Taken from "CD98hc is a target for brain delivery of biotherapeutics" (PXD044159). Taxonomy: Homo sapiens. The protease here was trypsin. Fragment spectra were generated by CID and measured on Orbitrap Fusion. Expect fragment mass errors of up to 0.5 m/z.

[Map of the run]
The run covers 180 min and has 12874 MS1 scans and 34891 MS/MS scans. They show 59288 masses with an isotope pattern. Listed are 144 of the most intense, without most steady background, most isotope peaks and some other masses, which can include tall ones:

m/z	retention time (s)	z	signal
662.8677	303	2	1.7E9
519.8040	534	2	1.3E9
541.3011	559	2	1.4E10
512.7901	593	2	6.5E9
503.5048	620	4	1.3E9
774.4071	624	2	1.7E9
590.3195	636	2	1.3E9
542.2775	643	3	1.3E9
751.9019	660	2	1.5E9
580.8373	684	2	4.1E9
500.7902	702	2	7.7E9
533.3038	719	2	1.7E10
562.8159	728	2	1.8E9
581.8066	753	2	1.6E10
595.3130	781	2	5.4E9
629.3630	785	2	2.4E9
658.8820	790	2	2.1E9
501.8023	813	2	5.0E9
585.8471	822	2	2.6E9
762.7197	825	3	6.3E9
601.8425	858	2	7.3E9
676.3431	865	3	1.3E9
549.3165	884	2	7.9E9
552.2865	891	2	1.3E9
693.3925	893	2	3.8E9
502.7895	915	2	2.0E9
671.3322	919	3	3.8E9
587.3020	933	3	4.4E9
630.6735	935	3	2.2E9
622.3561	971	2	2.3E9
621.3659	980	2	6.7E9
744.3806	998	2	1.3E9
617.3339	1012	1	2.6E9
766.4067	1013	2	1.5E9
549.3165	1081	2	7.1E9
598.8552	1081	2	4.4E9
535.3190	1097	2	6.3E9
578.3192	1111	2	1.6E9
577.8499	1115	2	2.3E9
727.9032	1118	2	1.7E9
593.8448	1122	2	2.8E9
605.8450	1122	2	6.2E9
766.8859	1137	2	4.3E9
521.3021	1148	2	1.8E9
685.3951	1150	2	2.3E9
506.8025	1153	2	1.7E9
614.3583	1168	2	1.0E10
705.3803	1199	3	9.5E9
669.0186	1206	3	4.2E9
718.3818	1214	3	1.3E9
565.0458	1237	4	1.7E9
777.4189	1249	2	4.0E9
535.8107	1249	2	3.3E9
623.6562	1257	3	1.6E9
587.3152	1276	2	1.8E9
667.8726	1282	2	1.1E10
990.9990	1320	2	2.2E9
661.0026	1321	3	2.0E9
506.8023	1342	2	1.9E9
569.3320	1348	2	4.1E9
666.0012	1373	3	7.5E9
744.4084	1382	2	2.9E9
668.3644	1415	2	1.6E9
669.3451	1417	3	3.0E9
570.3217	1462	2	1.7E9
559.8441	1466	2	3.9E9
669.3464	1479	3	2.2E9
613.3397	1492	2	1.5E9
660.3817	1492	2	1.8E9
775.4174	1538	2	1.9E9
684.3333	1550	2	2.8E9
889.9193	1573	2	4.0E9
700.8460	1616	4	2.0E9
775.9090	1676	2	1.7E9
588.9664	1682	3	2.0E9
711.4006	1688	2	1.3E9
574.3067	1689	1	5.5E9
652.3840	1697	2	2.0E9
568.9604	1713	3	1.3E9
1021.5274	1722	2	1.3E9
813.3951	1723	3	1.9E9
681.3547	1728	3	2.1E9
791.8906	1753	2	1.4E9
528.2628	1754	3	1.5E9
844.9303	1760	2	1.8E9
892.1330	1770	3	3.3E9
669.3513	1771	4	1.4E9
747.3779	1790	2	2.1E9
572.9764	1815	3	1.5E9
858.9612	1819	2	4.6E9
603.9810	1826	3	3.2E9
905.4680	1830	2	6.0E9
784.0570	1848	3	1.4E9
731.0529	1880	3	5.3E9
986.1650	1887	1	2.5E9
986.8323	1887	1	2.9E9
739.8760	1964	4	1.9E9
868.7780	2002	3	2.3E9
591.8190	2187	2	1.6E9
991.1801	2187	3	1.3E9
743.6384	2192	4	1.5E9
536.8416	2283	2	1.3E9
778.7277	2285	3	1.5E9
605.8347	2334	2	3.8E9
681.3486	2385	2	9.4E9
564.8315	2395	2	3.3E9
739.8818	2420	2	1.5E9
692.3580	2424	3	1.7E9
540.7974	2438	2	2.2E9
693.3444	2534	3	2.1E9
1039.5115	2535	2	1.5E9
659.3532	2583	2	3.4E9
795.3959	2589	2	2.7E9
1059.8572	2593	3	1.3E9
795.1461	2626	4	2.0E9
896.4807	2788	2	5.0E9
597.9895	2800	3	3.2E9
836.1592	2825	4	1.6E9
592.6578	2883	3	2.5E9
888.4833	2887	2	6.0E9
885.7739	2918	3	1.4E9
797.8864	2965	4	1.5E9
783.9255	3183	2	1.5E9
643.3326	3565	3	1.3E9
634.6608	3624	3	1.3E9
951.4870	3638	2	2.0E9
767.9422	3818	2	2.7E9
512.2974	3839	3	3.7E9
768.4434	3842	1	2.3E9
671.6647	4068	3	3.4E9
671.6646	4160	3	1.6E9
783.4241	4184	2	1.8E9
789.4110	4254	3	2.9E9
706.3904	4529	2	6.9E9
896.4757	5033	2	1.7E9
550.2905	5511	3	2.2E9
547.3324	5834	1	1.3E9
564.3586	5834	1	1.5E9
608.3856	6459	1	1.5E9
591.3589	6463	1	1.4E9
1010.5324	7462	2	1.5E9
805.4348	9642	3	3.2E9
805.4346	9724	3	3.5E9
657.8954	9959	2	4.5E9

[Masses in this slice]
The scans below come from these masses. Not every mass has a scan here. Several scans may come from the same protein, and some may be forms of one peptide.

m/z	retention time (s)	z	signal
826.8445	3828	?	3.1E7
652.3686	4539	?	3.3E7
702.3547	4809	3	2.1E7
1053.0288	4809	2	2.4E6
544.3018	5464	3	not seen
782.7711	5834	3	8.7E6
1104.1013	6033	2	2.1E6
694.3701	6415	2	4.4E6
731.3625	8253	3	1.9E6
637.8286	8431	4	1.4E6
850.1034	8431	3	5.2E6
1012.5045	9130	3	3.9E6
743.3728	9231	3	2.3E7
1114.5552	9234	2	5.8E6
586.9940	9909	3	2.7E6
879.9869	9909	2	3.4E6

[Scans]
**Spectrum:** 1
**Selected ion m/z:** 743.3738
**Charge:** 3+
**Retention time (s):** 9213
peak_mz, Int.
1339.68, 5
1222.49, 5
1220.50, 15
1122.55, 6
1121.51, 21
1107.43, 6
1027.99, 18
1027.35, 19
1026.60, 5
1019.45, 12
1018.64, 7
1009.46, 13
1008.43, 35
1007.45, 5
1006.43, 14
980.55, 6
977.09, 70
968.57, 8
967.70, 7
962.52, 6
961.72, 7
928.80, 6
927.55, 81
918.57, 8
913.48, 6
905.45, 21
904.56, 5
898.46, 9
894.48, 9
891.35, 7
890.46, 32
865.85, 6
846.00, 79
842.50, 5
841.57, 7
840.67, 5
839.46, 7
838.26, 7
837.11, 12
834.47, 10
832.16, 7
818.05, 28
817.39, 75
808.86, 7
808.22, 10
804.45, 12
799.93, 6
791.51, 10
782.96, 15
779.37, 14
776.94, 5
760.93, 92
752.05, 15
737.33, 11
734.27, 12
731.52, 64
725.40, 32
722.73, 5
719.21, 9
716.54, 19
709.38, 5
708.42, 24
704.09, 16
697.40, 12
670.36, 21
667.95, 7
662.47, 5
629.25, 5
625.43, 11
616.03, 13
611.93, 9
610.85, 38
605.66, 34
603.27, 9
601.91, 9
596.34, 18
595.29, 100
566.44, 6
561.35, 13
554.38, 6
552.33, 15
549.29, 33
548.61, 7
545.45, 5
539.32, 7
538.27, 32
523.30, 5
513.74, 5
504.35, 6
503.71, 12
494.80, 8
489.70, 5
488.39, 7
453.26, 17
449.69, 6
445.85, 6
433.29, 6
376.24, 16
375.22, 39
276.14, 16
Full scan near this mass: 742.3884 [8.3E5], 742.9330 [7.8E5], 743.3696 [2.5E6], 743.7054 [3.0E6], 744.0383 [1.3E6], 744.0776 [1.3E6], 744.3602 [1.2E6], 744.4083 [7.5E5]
Rank 1: [TMT6plex]-DFINDATDVNDALGYVTR (very high)
Protein: Collagen alpha-1(VI) chain (COL6A1, P12109)
Peaks accounted for:
- y2, 276.14
- y3, 375.22
- b6 2+, 453.26
- y4, 538.27
- y4 M+1, 539.32
- y10 2+, 554.38
- y5, 595.29
- y5 M+1, 596.34
- b9-H2O 2+, 601.91
- b9 2+, 610.85
- y12 2+, 662.47
- b10 2+, 667.95
- y6, 708.42
- y6 M+1, 709.38
- b11-H2O 2+, 716.54
- b11 2+, 725.40
- p-H2O 3+, 737.33
- b12-H2O 2+, 752.05
- b12 2+, 760.93
- y7, 779.37
- b13 2+, 817.39
- b5, 834.47
- b14-H2O 2+, 837.11
- b14 2+, 846.00
- y8, 894.48
- b6, 905.45
- b15-H2O 2+, 918.57
- b15 2+, 927.55
- b16 2+, 977.09
- b7, 1006.43
- b7 M+1, 1007.45
- y9, 1008.43
- y9 M+1, 1009.46
- b17 2+, 1027.35
- b8, 1121.51
- b8 M+1, 1122.55
- b9, 1220.50

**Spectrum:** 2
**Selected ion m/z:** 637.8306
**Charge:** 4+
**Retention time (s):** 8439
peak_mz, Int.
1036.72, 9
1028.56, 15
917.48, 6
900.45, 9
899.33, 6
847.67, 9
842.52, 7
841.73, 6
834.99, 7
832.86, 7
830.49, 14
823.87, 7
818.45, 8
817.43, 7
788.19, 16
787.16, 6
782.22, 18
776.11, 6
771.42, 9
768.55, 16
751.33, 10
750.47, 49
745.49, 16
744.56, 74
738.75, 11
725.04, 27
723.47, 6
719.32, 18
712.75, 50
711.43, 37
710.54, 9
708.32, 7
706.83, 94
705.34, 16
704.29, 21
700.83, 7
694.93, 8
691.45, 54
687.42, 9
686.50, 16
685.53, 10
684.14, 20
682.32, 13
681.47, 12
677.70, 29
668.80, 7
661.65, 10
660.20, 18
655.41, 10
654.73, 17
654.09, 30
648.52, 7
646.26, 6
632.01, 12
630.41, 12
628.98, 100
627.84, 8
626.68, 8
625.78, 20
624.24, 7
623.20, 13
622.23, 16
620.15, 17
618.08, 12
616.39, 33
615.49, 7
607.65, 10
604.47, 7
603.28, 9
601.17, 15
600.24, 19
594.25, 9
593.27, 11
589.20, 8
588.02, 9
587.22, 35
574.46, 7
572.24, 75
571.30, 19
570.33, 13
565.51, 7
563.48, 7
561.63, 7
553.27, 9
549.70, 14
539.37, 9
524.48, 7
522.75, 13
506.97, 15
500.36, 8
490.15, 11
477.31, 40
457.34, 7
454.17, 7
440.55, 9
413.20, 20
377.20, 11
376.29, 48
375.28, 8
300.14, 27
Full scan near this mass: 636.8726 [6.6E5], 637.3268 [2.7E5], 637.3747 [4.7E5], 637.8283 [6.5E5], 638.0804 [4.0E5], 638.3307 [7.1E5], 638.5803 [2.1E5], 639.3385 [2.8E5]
Rank 1: DALLSALSIQNYHLEC[Carbamidomethyl]NETK[TMT6plex] (very high)
Protein: Spectrin beta chain, non-erythrocytic 1 (SPTBN1, Q01082)
Peaks accounted for:
- b3, 300.14
- y1, 376.29
- y1 M+1, 377.20
- b4, 413.20
- y2, 477.31
- b10 2+, 506.97
- b6-H2O, 553.27
- b6, 571.30
- y8 2+, 630.41
- y16 3+, 712.75
- y17 3+, 750.47
- b8, 771.42
- y11 2+, 832.86
- b15 2+, 834.99
- b18 2+, 1036.72

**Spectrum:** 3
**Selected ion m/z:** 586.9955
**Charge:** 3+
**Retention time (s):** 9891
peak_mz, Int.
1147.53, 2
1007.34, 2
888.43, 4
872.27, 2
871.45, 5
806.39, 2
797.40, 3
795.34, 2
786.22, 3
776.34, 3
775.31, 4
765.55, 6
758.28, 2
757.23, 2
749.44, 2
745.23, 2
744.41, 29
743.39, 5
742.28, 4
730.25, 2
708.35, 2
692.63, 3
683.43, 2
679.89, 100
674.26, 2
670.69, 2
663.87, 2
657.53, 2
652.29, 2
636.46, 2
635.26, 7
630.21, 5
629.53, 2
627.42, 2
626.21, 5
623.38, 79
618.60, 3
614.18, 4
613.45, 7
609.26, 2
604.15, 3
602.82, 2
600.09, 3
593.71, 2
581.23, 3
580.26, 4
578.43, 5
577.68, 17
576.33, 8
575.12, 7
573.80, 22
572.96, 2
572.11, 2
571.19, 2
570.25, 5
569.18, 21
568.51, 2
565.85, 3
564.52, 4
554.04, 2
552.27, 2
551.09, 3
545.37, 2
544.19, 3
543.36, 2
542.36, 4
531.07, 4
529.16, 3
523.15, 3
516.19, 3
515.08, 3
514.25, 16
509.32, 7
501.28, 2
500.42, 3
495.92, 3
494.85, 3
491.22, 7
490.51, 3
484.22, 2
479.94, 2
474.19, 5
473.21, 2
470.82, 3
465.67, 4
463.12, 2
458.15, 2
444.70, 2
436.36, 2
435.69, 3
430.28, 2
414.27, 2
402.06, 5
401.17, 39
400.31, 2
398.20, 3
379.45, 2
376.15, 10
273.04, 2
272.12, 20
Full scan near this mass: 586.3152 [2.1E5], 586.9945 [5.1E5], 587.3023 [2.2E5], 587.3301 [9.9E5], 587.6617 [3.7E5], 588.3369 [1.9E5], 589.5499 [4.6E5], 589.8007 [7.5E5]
Rank 1: [TMT6plex]-TELTTLEEVLEPR (high)
Protein: Protein tweety homolog 1 (TTYH1, Q9H313)
Peaks accounted for:
- y2, 272.12
- y3, 401.17
- y3 M+1, 402.06
- y4, 514.25
- y4 M+1, 515.08
- b8 2+, 573.80
- b9 2+, 623.38
- b10 2+, 679.89
- b11 2+, 744.41
- y7, 871.45
- y7 M+1, 872.27
- b6, 888.43

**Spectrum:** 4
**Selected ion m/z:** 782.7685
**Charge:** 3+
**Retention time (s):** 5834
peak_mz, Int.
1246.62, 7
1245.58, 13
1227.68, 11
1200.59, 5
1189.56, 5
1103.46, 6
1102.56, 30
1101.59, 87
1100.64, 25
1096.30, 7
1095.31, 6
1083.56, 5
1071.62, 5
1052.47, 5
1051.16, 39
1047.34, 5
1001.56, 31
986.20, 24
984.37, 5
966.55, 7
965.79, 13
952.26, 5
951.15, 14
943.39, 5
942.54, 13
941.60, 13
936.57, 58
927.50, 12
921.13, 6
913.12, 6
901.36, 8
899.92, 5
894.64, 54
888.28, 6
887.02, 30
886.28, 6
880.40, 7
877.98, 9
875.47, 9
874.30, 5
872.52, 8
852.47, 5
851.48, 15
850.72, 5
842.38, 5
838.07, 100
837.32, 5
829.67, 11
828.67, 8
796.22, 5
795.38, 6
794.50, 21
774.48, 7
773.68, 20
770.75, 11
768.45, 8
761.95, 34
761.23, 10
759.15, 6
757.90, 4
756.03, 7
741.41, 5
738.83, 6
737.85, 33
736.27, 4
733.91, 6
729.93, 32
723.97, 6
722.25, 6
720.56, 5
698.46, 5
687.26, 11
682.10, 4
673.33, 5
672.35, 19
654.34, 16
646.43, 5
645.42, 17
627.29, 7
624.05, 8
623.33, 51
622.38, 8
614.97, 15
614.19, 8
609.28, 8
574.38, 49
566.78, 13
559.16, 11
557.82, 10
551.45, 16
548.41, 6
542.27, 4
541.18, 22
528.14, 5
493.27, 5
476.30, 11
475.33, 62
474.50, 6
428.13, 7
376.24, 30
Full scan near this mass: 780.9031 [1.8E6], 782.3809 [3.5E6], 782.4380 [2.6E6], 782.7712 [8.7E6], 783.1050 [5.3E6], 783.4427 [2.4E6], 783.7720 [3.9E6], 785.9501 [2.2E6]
Rank 1: EGMQLISEK[TMT6plex]PETEAVVK[TMT6plex] (very high)
Protein: Spectrin beta chain, non-erythrocytic 1 (SPTBN1, Q01082)
Peaks accounted for:
- y1, 376.24
- b4-H2O, 428.13
- y2, 475.33
- y2 M+1, 476.30
- b5-H2O, 541.18
- b5-H2O M+1, 542.27
- y8 2+, 551.45
- b5 or y11 3+, 559.16
- y3, 574.38
- b9 2+, 623.33
- y4, 645.42
- y4 M+1, 646.43
- b6-H2O, 654.34
- b6, 672.35
- b6 M+1, 673.33
- y9 2+, 729.93
- y10 2+, 794.50
- y11 2+, 838.07
- b13 2+, 851.48
- y6, 875.47
- b14-H2O 2+, 877.98
- b14 2+, 887.02
- y12 2+, 894.64
- b15-H2O 2+, 927.50
- b15 2+, 936.57
- y13 2+, 951.15
- b16 2+, 986.20
- y8, 1101.59
- y8 M+1, 1102.56
- b9-H2O, 1227.68
- b9, 1245.58
- b9 M+1, 1246.62

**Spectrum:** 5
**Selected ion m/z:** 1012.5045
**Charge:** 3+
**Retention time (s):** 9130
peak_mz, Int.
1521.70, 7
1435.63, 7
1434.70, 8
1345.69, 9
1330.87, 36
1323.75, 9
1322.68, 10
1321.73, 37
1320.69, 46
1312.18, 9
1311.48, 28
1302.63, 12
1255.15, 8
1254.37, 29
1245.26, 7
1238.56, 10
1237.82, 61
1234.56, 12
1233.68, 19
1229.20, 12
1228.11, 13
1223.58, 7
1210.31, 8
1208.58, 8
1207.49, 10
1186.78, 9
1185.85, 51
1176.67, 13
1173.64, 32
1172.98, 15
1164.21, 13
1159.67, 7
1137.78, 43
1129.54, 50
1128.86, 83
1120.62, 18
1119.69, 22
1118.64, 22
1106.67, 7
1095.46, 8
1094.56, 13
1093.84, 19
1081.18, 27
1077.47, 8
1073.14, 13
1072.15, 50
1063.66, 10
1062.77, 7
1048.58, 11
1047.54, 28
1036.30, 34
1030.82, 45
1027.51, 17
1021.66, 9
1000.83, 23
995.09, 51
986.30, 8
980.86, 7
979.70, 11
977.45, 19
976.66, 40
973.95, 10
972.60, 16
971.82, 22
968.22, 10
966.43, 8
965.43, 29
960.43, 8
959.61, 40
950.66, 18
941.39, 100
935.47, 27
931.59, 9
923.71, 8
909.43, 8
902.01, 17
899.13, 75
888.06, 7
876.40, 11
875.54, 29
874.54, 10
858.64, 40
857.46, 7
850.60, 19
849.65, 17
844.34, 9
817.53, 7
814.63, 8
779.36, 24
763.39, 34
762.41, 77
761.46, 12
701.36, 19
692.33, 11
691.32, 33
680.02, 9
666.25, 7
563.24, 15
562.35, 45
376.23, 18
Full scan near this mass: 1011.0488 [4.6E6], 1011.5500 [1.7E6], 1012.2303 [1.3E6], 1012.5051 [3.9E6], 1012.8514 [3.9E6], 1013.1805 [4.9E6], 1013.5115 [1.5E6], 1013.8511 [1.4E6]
Rank 1: VDTVNHLADELINSGHSDAATIAEWK[TMT6plex] (high)
Protein: Spectrin beta chain, non-erythrocytic 1 (SPTBN1, Q01082)
Peaks accounted for:
- y1, 376.23
- y2, 562.35
- y2 M+1, 563.24
- b6, 666.25
- y3, 691.32
- y3 M+1, 692.33
- b14 2+ or b7-H2O, 761.46
- y4, 762.41
- y4 M+1, 763.39
- b7, 779.36
- b16-H2O 2+ or y14-H2O 2+, 849.65
- y5-H2O, 857.46
- y14 2+ or b16 2+, 858.64
- y5, 875.54
- y5 M+1, 876.40
- b17 2+, 902.01
- y24 3+, 941.39
- b18-H2O 2+, 950.66
- b18 2+, 959.61
- b9, 965.43
- b9 M+1, 966.43
- y16 2+, 971.82
- y6, 976.66
- b19 2+, 995.09
- b20-H2O 2+, 1021.66
- b20 2+, 1030.82
- y17 2+, 1036.30
- y7, 1047.54
- y7 M+1, 1048.58
- b21-H2O 2+, 1072.15
- b10-NH3, 1077.47
- b21 2+, 1081.18
- y18 2+, 1093.84
- b10, 1094.56
- b10 M+1, 1095.46
- y8, 1118.64
- y19 2+, 1129.54
- b22 2+, 1137.78
- b23-H2O 2+, 1164.21
- b23 2+, 1172.98
- y20 2+, 1185.85
- y9, 1233.68
- y9 M+1, 1234.56
- b24 2+, 1237.82
- y21-H2O 2+, 1245.26
- y21 2+, 1254.37
- y22 2+, 1311.48
- y10 or b12, 1320.69
- b25 2+, 1330.87
- b13, 1434.70
- b13 M+1, 1435.63
- b14, 1521.70

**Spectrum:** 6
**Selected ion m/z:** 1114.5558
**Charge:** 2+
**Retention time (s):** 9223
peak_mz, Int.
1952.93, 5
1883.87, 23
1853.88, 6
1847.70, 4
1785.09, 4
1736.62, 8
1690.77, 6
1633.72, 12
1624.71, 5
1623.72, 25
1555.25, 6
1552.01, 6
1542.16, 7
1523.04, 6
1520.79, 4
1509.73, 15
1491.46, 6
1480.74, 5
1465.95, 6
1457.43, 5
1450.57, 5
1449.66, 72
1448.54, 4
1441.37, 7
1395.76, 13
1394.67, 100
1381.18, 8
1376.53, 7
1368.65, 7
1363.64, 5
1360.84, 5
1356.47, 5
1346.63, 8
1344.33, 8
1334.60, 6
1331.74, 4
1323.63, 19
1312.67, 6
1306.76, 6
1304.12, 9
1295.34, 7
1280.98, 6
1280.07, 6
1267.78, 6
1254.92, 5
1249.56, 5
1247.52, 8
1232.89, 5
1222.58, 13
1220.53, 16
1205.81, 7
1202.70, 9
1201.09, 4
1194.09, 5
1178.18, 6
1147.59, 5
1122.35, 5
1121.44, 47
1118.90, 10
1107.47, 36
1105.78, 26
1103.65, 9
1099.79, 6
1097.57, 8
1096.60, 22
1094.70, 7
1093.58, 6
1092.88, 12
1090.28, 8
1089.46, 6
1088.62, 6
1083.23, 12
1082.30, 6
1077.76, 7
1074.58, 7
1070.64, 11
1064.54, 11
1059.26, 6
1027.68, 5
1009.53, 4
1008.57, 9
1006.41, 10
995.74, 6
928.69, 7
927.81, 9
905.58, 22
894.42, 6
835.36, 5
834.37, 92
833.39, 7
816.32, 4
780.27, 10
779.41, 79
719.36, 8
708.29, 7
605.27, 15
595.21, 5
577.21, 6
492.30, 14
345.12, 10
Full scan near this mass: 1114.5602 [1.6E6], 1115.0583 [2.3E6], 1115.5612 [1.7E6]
The same neutral mass as scan 1, at another charge and at about the same time. Recurring here: that scan's b7, b8, b9, y5, y6, y7, y8 and y9.
Rank 1: [TMT6plex]-DFINDATDVNDALGYVTR (very high)
Protein: Collagen alpha-1(VI) chain (COL6A1, P12109)
Peaks accounted for:
- b1, 345.12
- b2, 492.30
- y5, 595.21
- b3, 605.27
- y6, 708.29
- b4, 719.36
- y7, 779.41
- y7 M+1, 780.27
- b5-H2O, 816.32
- b5, 834.37
- b5 M+1, 835.36
- y8, 894.42
- b6, 905.58
- b7, 1006.41
- y9, 1008.57
- y9 M+1, 1009.53
- a8, 1093.58
- p-H2O 2+, 1105.78
- y10, 1107.47
- b8, 1121.44
- b8 M+1, 1122.35
- b9, 1220.53
- y11, 1222.58
- y12, 1323.63
- b10, 1334.60
- y13, 1394.67
- y13 M+1, 1395.76
- b11, 1449.66
- b11 M+1, 1450.57
- y14, 1509.73
- b12, 1520.79
- y15, 1623.72
- y15 M+1, 1624.71
- b13, 1633.72
- b14, 1690.77
- b15, 1853.88
- y17, 1883.87
- b16, 1952.93

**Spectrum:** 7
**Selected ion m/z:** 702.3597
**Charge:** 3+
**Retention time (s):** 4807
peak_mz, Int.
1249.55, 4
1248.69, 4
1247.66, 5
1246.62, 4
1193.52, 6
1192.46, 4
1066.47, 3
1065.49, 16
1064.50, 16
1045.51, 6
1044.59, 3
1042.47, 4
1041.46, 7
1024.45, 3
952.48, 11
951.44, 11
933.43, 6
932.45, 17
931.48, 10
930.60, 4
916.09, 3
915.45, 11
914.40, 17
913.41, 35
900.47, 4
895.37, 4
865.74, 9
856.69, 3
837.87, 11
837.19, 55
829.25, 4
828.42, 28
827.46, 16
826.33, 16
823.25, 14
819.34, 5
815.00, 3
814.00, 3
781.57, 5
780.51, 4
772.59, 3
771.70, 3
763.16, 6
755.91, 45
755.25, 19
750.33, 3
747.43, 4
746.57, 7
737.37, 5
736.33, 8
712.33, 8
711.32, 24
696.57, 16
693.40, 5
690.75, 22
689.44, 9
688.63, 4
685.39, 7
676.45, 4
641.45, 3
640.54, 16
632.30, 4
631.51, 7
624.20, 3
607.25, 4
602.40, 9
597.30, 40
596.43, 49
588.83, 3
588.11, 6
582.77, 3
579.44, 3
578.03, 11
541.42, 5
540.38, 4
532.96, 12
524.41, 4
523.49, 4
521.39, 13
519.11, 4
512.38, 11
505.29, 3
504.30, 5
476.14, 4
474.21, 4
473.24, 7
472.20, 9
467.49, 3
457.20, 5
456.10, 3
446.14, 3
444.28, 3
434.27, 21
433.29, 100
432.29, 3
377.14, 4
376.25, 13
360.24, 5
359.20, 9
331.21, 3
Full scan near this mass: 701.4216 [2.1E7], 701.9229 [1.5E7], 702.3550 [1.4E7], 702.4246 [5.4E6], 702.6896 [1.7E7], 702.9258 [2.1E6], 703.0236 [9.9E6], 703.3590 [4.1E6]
Rank 1: WLHGLESQIQSDDYGK[TMT6plex] (high)
Protein: Spectrin beta chain, non-erythrocytic 1 (SPTBN1, Q01082)
Peaks accounted for:
- y1-NH3, 359.20
- y1, 376.25
- y1 M+1, 377.14
- y2, 433.29
- y2 M+1, 434.27
- y7 2+, 521.39
- b9 2+, 532.96
- y8 2+, 578.03
- y3, 596.43
- b5, 607.25
- b11 2+ or y15 3+, 640.54
- y10 2+, 685.39
- p-H2O 3+, 696.57
- y4, 711.32
- y4 M+1, 712.33
- b6, 736.33
- b13 2+, 755.25
- b7, 823.25
- y5, 826.33
- b14 2+, 837.19
- b15 2+, 865.74
- y6, 913.41
- y6 M+1, 914.40
- b8, 951.44
- y7-NH3, 1024.45
- y7, 1041.46
- y7 M+1, 1042.47
- b9, 1064.50

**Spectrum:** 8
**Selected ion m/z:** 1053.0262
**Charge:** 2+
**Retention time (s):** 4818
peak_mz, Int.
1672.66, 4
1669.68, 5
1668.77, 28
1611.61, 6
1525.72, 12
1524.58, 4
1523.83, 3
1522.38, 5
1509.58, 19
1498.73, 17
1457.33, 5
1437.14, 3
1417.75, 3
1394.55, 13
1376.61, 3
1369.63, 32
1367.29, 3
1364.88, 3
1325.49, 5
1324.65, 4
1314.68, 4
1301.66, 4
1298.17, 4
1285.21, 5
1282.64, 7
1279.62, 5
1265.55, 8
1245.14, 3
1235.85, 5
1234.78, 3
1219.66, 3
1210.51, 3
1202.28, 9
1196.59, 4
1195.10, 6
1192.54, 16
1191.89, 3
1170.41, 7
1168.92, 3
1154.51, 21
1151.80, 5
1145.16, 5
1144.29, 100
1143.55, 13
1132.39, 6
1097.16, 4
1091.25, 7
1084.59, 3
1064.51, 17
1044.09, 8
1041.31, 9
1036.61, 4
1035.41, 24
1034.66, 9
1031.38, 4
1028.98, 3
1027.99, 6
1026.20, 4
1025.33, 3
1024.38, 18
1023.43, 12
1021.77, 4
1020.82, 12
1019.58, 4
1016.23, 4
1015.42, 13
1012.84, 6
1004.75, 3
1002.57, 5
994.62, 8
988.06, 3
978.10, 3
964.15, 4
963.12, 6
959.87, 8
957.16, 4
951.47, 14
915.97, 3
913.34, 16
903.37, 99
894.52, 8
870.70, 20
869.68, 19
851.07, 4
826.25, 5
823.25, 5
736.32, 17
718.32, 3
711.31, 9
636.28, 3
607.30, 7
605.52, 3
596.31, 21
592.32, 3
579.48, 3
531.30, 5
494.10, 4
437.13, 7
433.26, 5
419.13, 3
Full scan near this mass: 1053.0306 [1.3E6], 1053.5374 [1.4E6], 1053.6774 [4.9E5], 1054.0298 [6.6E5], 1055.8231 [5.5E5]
The same neutral mass as scan 7, at another charge and at about the same time. The peaks in common include that scan's b8, b9, y2, y3, y4, y5, y6 and y7.
Rank 1: WLHGLESQIQSDDYGK[TMT6plex] (very high)
Protein: Spectrin beta chain, non-erythrocytic 1 (SPTBN1, Q01082)
Peaks accounted for:
- b3-H2O, 419.13
- y2, 433.26
- b3, 437.13
- b4, 494.10
- y3, 596.31
- b5, 607.30
- y4, 711.31
- b6-H2O, 718.32
- b6, 736.32
- b7, 823.25
- y5, 826.25
- y14-H2O 2+, 894.52
- y14 2+, 903.37
- y6, 913.34
- b8, 951.47
- y7-H2O, 1023.43
- y7-NH3, 1024.38
- y7-NH3 M+1, 1025.33
- y7, 1041.31
- p-H2O 2+, 1044.09
- b9, 1064.51
- y8, 1154.51
- b10, 1192.54
- y9-NH3, 1265.55
- b11, 1279.62
- y9, 1282.64
- y10, 1369.63
- b12-H2O, 1376.61
- b12, 1394.55
- y11, 1498.73
- b13, 1509.58
- y13, 1668.77
- y13 M+1, 1669.68
- b14, 1672.66

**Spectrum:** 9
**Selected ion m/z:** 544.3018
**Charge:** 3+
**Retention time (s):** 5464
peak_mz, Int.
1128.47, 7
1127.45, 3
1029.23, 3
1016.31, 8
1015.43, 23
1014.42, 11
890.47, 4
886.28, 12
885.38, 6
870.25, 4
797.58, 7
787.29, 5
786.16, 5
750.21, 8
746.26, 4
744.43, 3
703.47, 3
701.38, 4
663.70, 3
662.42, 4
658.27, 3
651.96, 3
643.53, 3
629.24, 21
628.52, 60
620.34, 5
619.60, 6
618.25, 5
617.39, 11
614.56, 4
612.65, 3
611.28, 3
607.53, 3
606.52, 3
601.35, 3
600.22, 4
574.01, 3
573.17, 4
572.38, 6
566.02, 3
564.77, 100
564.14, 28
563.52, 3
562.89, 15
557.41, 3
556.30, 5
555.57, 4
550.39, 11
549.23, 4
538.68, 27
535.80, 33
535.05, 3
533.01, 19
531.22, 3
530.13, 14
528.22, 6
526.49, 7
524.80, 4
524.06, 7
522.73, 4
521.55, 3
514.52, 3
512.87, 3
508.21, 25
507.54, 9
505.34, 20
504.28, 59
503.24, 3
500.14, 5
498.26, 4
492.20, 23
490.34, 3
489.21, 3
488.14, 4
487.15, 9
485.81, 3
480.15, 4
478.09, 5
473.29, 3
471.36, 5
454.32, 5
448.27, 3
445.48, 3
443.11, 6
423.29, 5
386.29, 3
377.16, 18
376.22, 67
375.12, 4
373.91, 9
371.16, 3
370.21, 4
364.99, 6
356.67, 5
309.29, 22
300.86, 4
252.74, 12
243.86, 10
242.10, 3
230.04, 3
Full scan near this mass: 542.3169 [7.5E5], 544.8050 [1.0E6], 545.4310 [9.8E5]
Rank 1: GIHYWEVELQK[TMT6plex] (high)
Protein: E3 ubiquitin/ISG15 ligase TRIM25 (TRIM25, Q14258)
Peaks accounted for:
- y2 2+, 252.74
- y3 2+, 309.29
- y4 2+, 373.91
- y1, 376.22
- y1 M+1, 377.16
- y2, 504.28
- y2 M+1, 505.34
- b8 2+, 508.21
- p-H2O 3+, 538.68
- b9 2+, 564.77
- y3, 617.39
- y3 M+1, 618.25
- b10 2+, 628.52
- b7, 885.38
- b8, 1014.42
- b9, 1127.45

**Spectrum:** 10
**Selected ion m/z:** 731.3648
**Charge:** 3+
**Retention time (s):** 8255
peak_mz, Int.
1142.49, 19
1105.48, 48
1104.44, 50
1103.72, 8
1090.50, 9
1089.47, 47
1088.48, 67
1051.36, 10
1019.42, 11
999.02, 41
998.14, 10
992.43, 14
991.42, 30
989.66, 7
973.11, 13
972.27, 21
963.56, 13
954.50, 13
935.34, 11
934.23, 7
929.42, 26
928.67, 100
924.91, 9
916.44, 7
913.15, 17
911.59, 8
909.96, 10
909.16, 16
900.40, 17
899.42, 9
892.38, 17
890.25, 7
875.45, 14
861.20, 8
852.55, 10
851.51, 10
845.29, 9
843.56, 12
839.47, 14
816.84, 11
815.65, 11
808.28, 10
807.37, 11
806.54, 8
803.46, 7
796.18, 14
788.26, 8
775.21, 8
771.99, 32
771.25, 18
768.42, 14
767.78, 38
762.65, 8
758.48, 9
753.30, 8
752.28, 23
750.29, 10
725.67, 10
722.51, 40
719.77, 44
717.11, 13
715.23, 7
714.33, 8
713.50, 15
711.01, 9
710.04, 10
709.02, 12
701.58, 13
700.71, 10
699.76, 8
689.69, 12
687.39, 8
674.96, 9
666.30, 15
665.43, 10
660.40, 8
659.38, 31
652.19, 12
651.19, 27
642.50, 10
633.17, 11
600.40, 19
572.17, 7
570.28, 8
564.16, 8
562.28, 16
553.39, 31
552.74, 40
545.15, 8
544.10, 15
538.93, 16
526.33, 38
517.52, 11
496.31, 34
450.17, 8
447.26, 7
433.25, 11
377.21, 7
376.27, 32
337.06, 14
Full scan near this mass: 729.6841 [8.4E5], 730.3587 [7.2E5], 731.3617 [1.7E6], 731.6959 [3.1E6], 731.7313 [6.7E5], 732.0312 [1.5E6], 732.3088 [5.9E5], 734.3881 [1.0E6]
Rank 1: [TMT6plex]-EGTDSSQGIPQLVSNISAC[Carbamidomethyl] (very high)
Protein: T-complex protein 1 subunit eta (CCT7, Q99832)
Peaks accounted for:
- y3, 337.06
- y4, 450.17
- b9 2+, 552.74
- y5, 564.16
- y6-H2O, 633.17
- y6, 651.19
- y6 M+1, 652.19
- b11 2+, 665.43
- y7, 750.29
- b13 2+, 771.25
- b6-H2O, 788.26
- b7-H2O, 916.44
- b16 2+, 928.67
- b7, 934.23
- y9 or b8, 991.42
- y10, 1088.48
- y10 M+1, 1089.47
- b9, 1104.44

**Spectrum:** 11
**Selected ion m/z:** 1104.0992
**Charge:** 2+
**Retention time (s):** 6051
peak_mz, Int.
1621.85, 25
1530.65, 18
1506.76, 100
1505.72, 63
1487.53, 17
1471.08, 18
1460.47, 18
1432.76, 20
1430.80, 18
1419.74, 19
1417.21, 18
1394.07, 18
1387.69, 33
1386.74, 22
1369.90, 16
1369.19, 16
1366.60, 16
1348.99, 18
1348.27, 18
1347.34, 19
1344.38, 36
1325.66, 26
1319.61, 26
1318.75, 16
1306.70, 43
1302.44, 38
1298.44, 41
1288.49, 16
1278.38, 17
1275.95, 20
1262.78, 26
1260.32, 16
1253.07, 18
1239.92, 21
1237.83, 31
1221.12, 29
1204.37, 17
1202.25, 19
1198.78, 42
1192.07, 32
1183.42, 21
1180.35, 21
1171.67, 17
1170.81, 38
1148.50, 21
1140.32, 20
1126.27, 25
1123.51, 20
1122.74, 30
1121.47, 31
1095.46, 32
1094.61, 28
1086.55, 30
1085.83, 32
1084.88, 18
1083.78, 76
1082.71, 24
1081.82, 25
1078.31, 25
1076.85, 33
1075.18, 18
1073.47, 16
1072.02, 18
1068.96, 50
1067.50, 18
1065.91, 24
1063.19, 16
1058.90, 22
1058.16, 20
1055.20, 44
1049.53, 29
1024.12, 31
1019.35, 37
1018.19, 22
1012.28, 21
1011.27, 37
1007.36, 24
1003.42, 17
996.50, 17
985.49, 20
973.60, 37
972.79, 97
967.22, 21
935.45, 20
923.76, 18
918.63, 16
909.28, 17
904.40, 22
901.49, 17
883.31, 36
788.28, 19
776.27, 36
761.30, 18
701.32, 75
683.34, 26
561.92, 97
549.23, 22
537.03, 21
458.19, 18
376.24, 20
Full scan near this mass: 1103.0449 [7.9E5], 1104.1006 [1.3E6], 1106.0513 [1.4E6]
Rank 1: [TMT6plex]-DIQDSLTVSNEVQ[Deamidated]TAK[TMT6plex] (low) or [TMT6plex]-DIQDSLTVSN[Deamidated]EVQTAK[TMT6plex] (very low)
Protein: F-actin-capping protein subunit alpha-2 (CAPZA2, P47755), if the peptide is right
Peaks accounted for (first sequence):
- y1, 376.24
- b2, 458.19
- b4-H2O, 683.34
- b4, 701.32
- y5, 776.27
- b5, 788.28
- b6-H2O, 883.31
- b6, 901.49
- b7-NH3, 985.49
- y7, 1019.35
- b10, 1302.44
- y10, 1306.70
- y11, 1419.74
- y12, 1506.76
- b12, 1530.65
- y13, 1621.85

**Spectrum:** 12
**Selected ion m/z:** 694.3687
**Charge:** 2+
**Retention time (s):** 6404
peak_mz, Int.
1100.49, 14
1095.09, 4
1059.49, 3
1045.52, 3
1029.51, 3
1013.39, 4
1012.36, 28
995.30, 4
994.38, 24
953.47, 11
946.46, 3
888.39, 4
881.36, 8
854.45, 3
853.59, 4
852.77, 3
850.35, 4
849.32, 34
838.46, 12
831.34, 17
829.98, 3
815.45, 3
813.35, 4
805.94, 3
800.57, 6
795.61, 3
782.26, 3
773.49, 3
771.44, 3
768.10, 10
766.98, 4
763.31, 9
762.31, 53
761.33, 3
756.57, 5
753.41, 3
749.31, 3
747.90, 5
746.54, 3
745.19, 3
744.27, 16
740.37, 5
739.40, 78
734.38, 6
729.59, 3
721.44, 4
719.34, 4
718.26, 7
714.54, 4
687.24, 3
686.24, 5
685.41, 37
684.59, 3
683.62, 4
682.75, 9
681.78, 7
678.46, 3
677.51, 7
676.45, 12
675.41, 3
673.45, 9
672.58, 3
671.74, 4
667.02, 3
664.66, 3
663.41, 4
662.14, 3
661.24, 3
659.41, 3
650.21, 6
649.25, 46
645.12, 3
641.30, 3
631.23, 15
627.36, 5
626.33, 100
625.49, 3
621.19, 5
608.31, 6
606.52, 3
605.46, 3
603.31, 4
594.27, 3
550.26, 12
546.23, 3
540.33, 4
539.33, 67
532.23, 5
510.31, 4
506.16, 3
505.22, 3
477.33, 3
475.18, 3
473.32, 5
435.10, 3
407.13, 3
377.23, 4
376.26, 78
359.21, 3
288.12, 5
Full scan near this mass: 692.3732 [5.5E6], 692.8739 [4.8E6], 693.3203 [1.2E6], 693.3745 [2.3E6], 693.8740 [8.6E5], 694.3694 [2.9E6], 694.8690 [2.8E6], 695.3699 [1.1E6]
Rank 1: ATDFDVLSYK[TMT6plex] (very high)
Protein: Phosphatidylinositol-3-phosphatase SAC1 (SACM1L, Q9NTJ5)
Peaks accounted for:
- b3, 288.12
- y1-NH3, 359.21
- y1, 376.26
- y1 M+1, 377.23
- a4, 407.13
- b4, 435.10
- b5-H2O, 532.23
- y2, 539.33
- y2 M+1, 540.33
- b5, 550.26
- y3, 626.33
- y3 M+1, 627.36
- b6-H2O, 631.23
- b6, 649.25
- b6 M+1, 650.21
- p-H2O 2+, 685.41
- y4-H2O, 721.44
- y4, 739.40
- y4 M+1, 740.37
- b7-H2O, 744.27
- b7-H2O M+1, 745.19
- b7, 762.31
- b7 M+1, 763.31
- b8-H2O, 831.34
- y5, 838.46
- b8, 849.32
- b8 M+1, 850.35
- y6, 953.47
- b9-H2O, 994.38
- b9-H2O M+1, 995.30
- b9, 1012.36
- b9 M+1, 1013.39
- y7, 1100.49

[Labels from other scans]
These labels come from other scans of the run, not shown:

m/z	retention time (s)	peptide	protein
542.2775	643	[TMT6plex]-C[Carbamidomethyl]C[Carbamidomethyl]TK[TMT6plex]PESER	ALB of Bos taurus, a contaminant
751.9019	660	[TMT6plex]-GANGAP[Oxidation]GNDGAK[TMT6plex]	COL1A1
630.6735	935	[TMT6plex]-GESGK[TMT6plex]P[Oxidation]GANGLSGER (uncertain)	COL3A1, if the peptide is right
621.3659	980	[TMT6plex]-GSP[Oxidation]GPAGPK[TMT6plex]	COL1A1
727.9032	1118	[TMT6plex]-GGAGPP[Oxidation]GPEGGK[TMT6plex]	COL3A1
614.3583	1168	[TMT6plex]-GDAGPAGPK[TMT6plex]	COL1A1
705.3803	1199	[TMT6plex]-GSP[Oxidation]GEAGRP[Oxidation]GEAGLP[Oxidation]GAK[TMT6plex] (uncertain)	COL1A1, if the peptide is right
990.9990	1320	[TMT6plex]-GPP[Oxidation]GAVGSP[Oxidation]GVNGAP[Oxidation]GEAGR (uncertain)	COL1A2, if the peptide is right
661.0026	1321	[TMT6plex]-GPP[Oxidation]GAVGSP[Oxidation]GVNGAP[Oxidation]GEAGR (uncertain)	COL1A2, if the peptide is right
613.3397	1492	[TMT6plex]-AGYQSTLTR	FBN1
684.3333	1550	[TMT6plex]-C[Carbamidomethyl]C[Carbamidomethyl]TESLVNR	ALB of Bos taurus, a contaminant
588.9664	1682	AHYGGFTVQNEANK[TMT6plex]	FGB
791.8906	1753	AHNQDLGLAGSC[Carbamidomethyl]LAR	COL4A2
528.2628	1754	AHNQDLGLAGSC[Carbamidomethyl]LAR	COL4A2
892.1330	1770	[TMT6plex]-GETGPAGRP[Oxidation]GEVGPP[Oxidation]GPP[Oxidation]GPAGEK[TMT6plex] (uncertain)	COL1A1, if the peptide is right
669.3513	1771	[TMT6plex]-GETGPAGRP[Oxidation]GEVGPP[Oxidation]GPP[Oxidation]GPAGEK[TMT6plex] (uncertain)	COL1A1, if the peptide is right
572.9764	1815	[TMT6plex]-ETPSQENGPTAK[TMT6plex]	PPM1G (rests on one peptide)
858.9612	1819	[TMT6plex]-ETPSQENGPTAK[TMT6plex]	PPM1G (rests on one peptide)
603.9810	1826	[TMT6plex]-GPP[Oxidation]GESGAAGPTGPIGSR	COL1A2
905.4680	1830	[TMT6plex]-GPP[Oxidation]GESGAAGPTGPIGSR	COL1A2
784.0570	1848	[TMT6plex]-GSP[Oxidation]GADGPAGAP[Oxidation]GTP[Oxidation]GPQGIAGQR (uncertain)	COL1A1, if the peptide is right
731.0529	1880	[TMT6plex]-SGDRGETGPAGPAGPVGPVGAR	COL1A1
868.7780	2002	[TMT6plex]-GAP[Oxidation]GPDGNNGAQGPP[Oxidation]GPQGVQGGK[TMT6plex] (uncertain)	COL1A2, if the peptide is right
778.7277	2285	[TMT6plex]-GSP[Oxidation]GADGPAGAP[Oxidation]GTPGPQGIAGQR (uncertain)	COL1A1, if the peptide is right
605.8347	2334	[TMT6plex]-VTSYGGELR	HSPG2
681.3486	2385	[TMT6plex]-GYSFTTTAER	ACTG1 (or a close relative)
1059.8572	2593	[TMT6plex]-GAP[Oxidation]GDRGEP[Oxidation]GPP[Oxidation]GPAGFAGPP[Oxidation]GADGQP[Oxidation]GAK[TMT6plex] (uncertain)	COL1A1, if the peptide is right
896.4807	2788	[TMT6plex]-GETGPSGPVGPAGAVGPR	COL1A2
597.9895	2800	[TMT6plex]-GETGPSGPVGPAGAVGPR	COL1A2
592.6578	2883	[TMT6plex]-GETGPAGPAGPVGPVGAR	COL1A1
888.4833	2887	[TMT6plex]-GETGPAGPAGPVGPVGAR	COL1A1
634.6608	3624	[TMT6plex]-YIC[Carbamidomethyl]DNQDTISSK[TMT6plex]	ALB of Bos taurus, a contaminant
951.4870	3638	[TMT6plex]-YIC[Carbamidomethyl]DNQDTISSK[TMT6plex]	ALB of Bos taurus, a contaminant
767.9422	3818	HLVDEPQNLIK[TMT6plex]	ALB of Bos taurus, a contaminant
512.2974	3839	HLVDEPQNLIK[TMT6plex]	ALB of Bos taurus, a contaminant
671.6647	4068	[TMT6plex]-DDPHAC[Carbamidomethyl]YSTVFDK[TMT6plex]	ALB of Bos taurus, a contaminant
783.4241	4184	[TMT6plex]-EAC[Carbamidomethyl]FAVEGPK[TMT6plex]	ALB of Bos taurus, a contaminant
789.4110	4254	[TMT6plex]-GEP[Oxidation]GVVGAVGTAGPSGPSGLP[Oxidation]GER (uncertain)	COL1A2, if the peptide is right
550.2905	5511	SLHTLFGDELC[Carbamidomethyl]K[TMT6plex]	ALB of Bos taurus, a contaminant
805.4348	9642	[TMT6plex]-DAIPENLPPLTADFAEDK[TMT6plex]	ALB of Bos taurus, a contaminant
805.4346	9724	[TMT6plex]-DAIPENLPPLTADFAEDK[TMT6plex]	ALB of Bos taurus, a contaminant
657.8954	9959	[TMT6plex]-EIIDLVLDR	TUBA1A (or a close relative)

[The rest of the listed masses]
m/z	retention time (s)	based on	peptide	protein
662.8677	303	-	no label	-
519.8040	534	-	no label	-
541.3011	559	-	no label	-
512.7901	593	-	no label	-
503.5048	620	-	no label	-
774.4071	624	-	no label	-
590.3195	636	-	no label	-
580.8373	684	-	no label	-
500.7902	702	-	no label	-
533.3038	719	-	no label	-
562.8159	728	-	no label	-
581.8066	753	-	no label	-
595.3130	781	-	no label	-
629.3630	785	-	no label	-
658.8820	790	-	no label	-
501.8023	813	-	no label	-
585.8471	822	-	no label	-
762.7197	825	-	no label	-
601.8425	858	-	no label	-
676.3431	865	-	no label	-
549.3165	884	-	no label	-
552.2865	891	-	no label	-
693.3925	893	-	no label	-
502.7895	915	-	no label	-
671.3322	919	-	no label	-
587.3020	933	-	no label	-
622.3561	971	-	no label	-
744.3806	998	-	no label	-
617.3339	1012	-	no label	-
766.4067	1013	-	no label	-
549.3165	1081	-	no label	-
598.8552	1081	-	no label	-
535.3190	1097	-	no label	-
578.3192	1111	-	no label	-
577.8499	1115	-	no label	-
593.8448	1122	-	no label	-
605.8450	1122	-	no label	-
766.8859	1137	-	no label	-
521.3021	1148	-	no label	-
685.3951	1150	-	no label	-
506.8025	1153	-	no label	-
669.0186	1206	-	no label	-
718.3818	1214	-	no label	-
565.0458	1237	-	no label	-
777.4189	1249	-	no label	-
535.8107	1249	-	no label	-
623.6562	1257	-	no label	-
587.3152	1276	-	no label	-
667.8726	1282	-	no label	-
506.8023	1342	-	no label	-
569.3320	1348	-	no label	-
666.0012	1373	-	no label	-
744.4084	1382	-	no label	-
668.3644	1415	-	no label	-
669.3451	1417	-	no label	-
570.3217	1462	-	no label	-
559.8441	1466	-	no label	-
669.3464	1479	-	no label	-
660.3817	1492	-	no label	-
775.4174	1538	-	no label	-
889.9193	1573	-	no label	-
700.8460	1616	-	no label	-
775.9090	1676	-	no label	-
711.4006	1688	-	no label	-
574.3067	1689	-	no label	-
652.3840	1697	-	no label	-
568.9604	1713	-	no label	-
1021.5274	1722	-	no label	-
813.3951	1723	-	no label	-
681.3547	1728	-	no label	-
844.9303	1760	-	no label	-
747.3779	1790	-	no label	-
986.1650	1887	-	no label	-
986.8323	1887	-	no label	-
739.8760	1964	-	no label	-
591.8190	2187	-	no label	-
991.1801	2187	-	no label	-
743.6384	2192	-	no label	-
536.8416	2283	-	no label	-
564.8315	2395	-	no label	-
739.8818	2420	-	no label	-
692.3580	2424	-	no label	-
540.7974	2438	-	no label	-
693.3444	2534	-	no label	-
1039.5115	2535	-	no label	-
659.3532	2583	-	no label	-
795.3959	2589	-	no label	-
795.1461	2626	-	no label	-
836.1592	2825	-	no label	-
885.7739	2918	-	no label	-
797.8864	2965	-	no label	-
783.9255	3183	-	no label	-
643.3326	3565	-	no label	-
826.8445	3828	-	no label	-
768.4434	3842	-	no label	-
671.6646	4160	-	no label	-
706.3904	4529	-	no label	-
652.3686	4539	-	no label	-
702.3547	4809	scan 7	WLHGLESQIQSDDYGK[TMT6plex]	SPTBN1
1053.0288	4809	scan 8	WLHGLESQIQSDDYGK[TMT6plex]	SPTBN1
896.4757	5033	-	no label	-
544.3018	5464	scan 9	GIHYWEVELQK[TMT6plex]	TRIM25
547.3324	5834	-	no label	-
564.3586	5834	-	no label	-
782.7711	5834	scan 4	EGMQLISEK[TMT6plex]PETEAVVK[TMT6plex]	SPTBN1
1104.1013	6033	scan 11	[TMT6plex]-DIQDSLTVSNEVQ[Deamidated]TAK[TMT6plex] (only a guess)	CAPZA2, if the peptide is right
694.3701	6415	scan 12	ATDFDVLSYK[TMT6plex]	SACM1L
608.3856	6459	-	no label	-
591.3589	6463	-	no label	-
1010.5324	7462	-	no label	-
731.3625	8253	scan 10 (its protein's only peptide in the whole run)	[TMT6plex]-EGTDSSQGIPQLVSNISAC[Carbamidomethyl]	CCT7 (rests on one peptide)
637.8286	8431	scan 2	DALLSALSIQNYHLEC[Carbamidomethyl]NETK[TMT6plex]	SPTBN1
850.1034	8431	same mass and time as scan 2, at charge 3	DALLSALSIQNYHLEC[Carbamidomethyl]NETK[TMT6plex]	SPTBN1
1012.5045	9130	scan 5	VDTVNHLADELINSGHSDAATIAEWK[TMT6plex]	SPTBN1
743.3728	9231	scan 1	[TMT6plex]-DFINDATDVNDALGYVTR	COL6A1
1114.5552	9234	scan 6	[TMT6plex]-DFINDATDVNDALGYVTR	COL6A1
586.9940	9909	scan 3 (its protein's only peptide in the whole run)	[TMT6plex]-TELTTLEEVLEPR	TTYH1 (rests on one peptide)
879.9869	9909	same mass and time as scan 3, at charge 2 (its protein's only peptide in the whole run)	[TMT6plex]-TELTTLEEVLEPR	TTYH1 (rests on one peptide)

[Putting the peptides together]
- Scans 2, 4, 5, 7 and 8: 4 peptides of Spectrin beta chain, non-erythrocytic 1 (SPTBN1, Q01082). These scans cover residues 949-968, 1336-1352, 1395-1410 and 1755-1780 of its 2364 residues.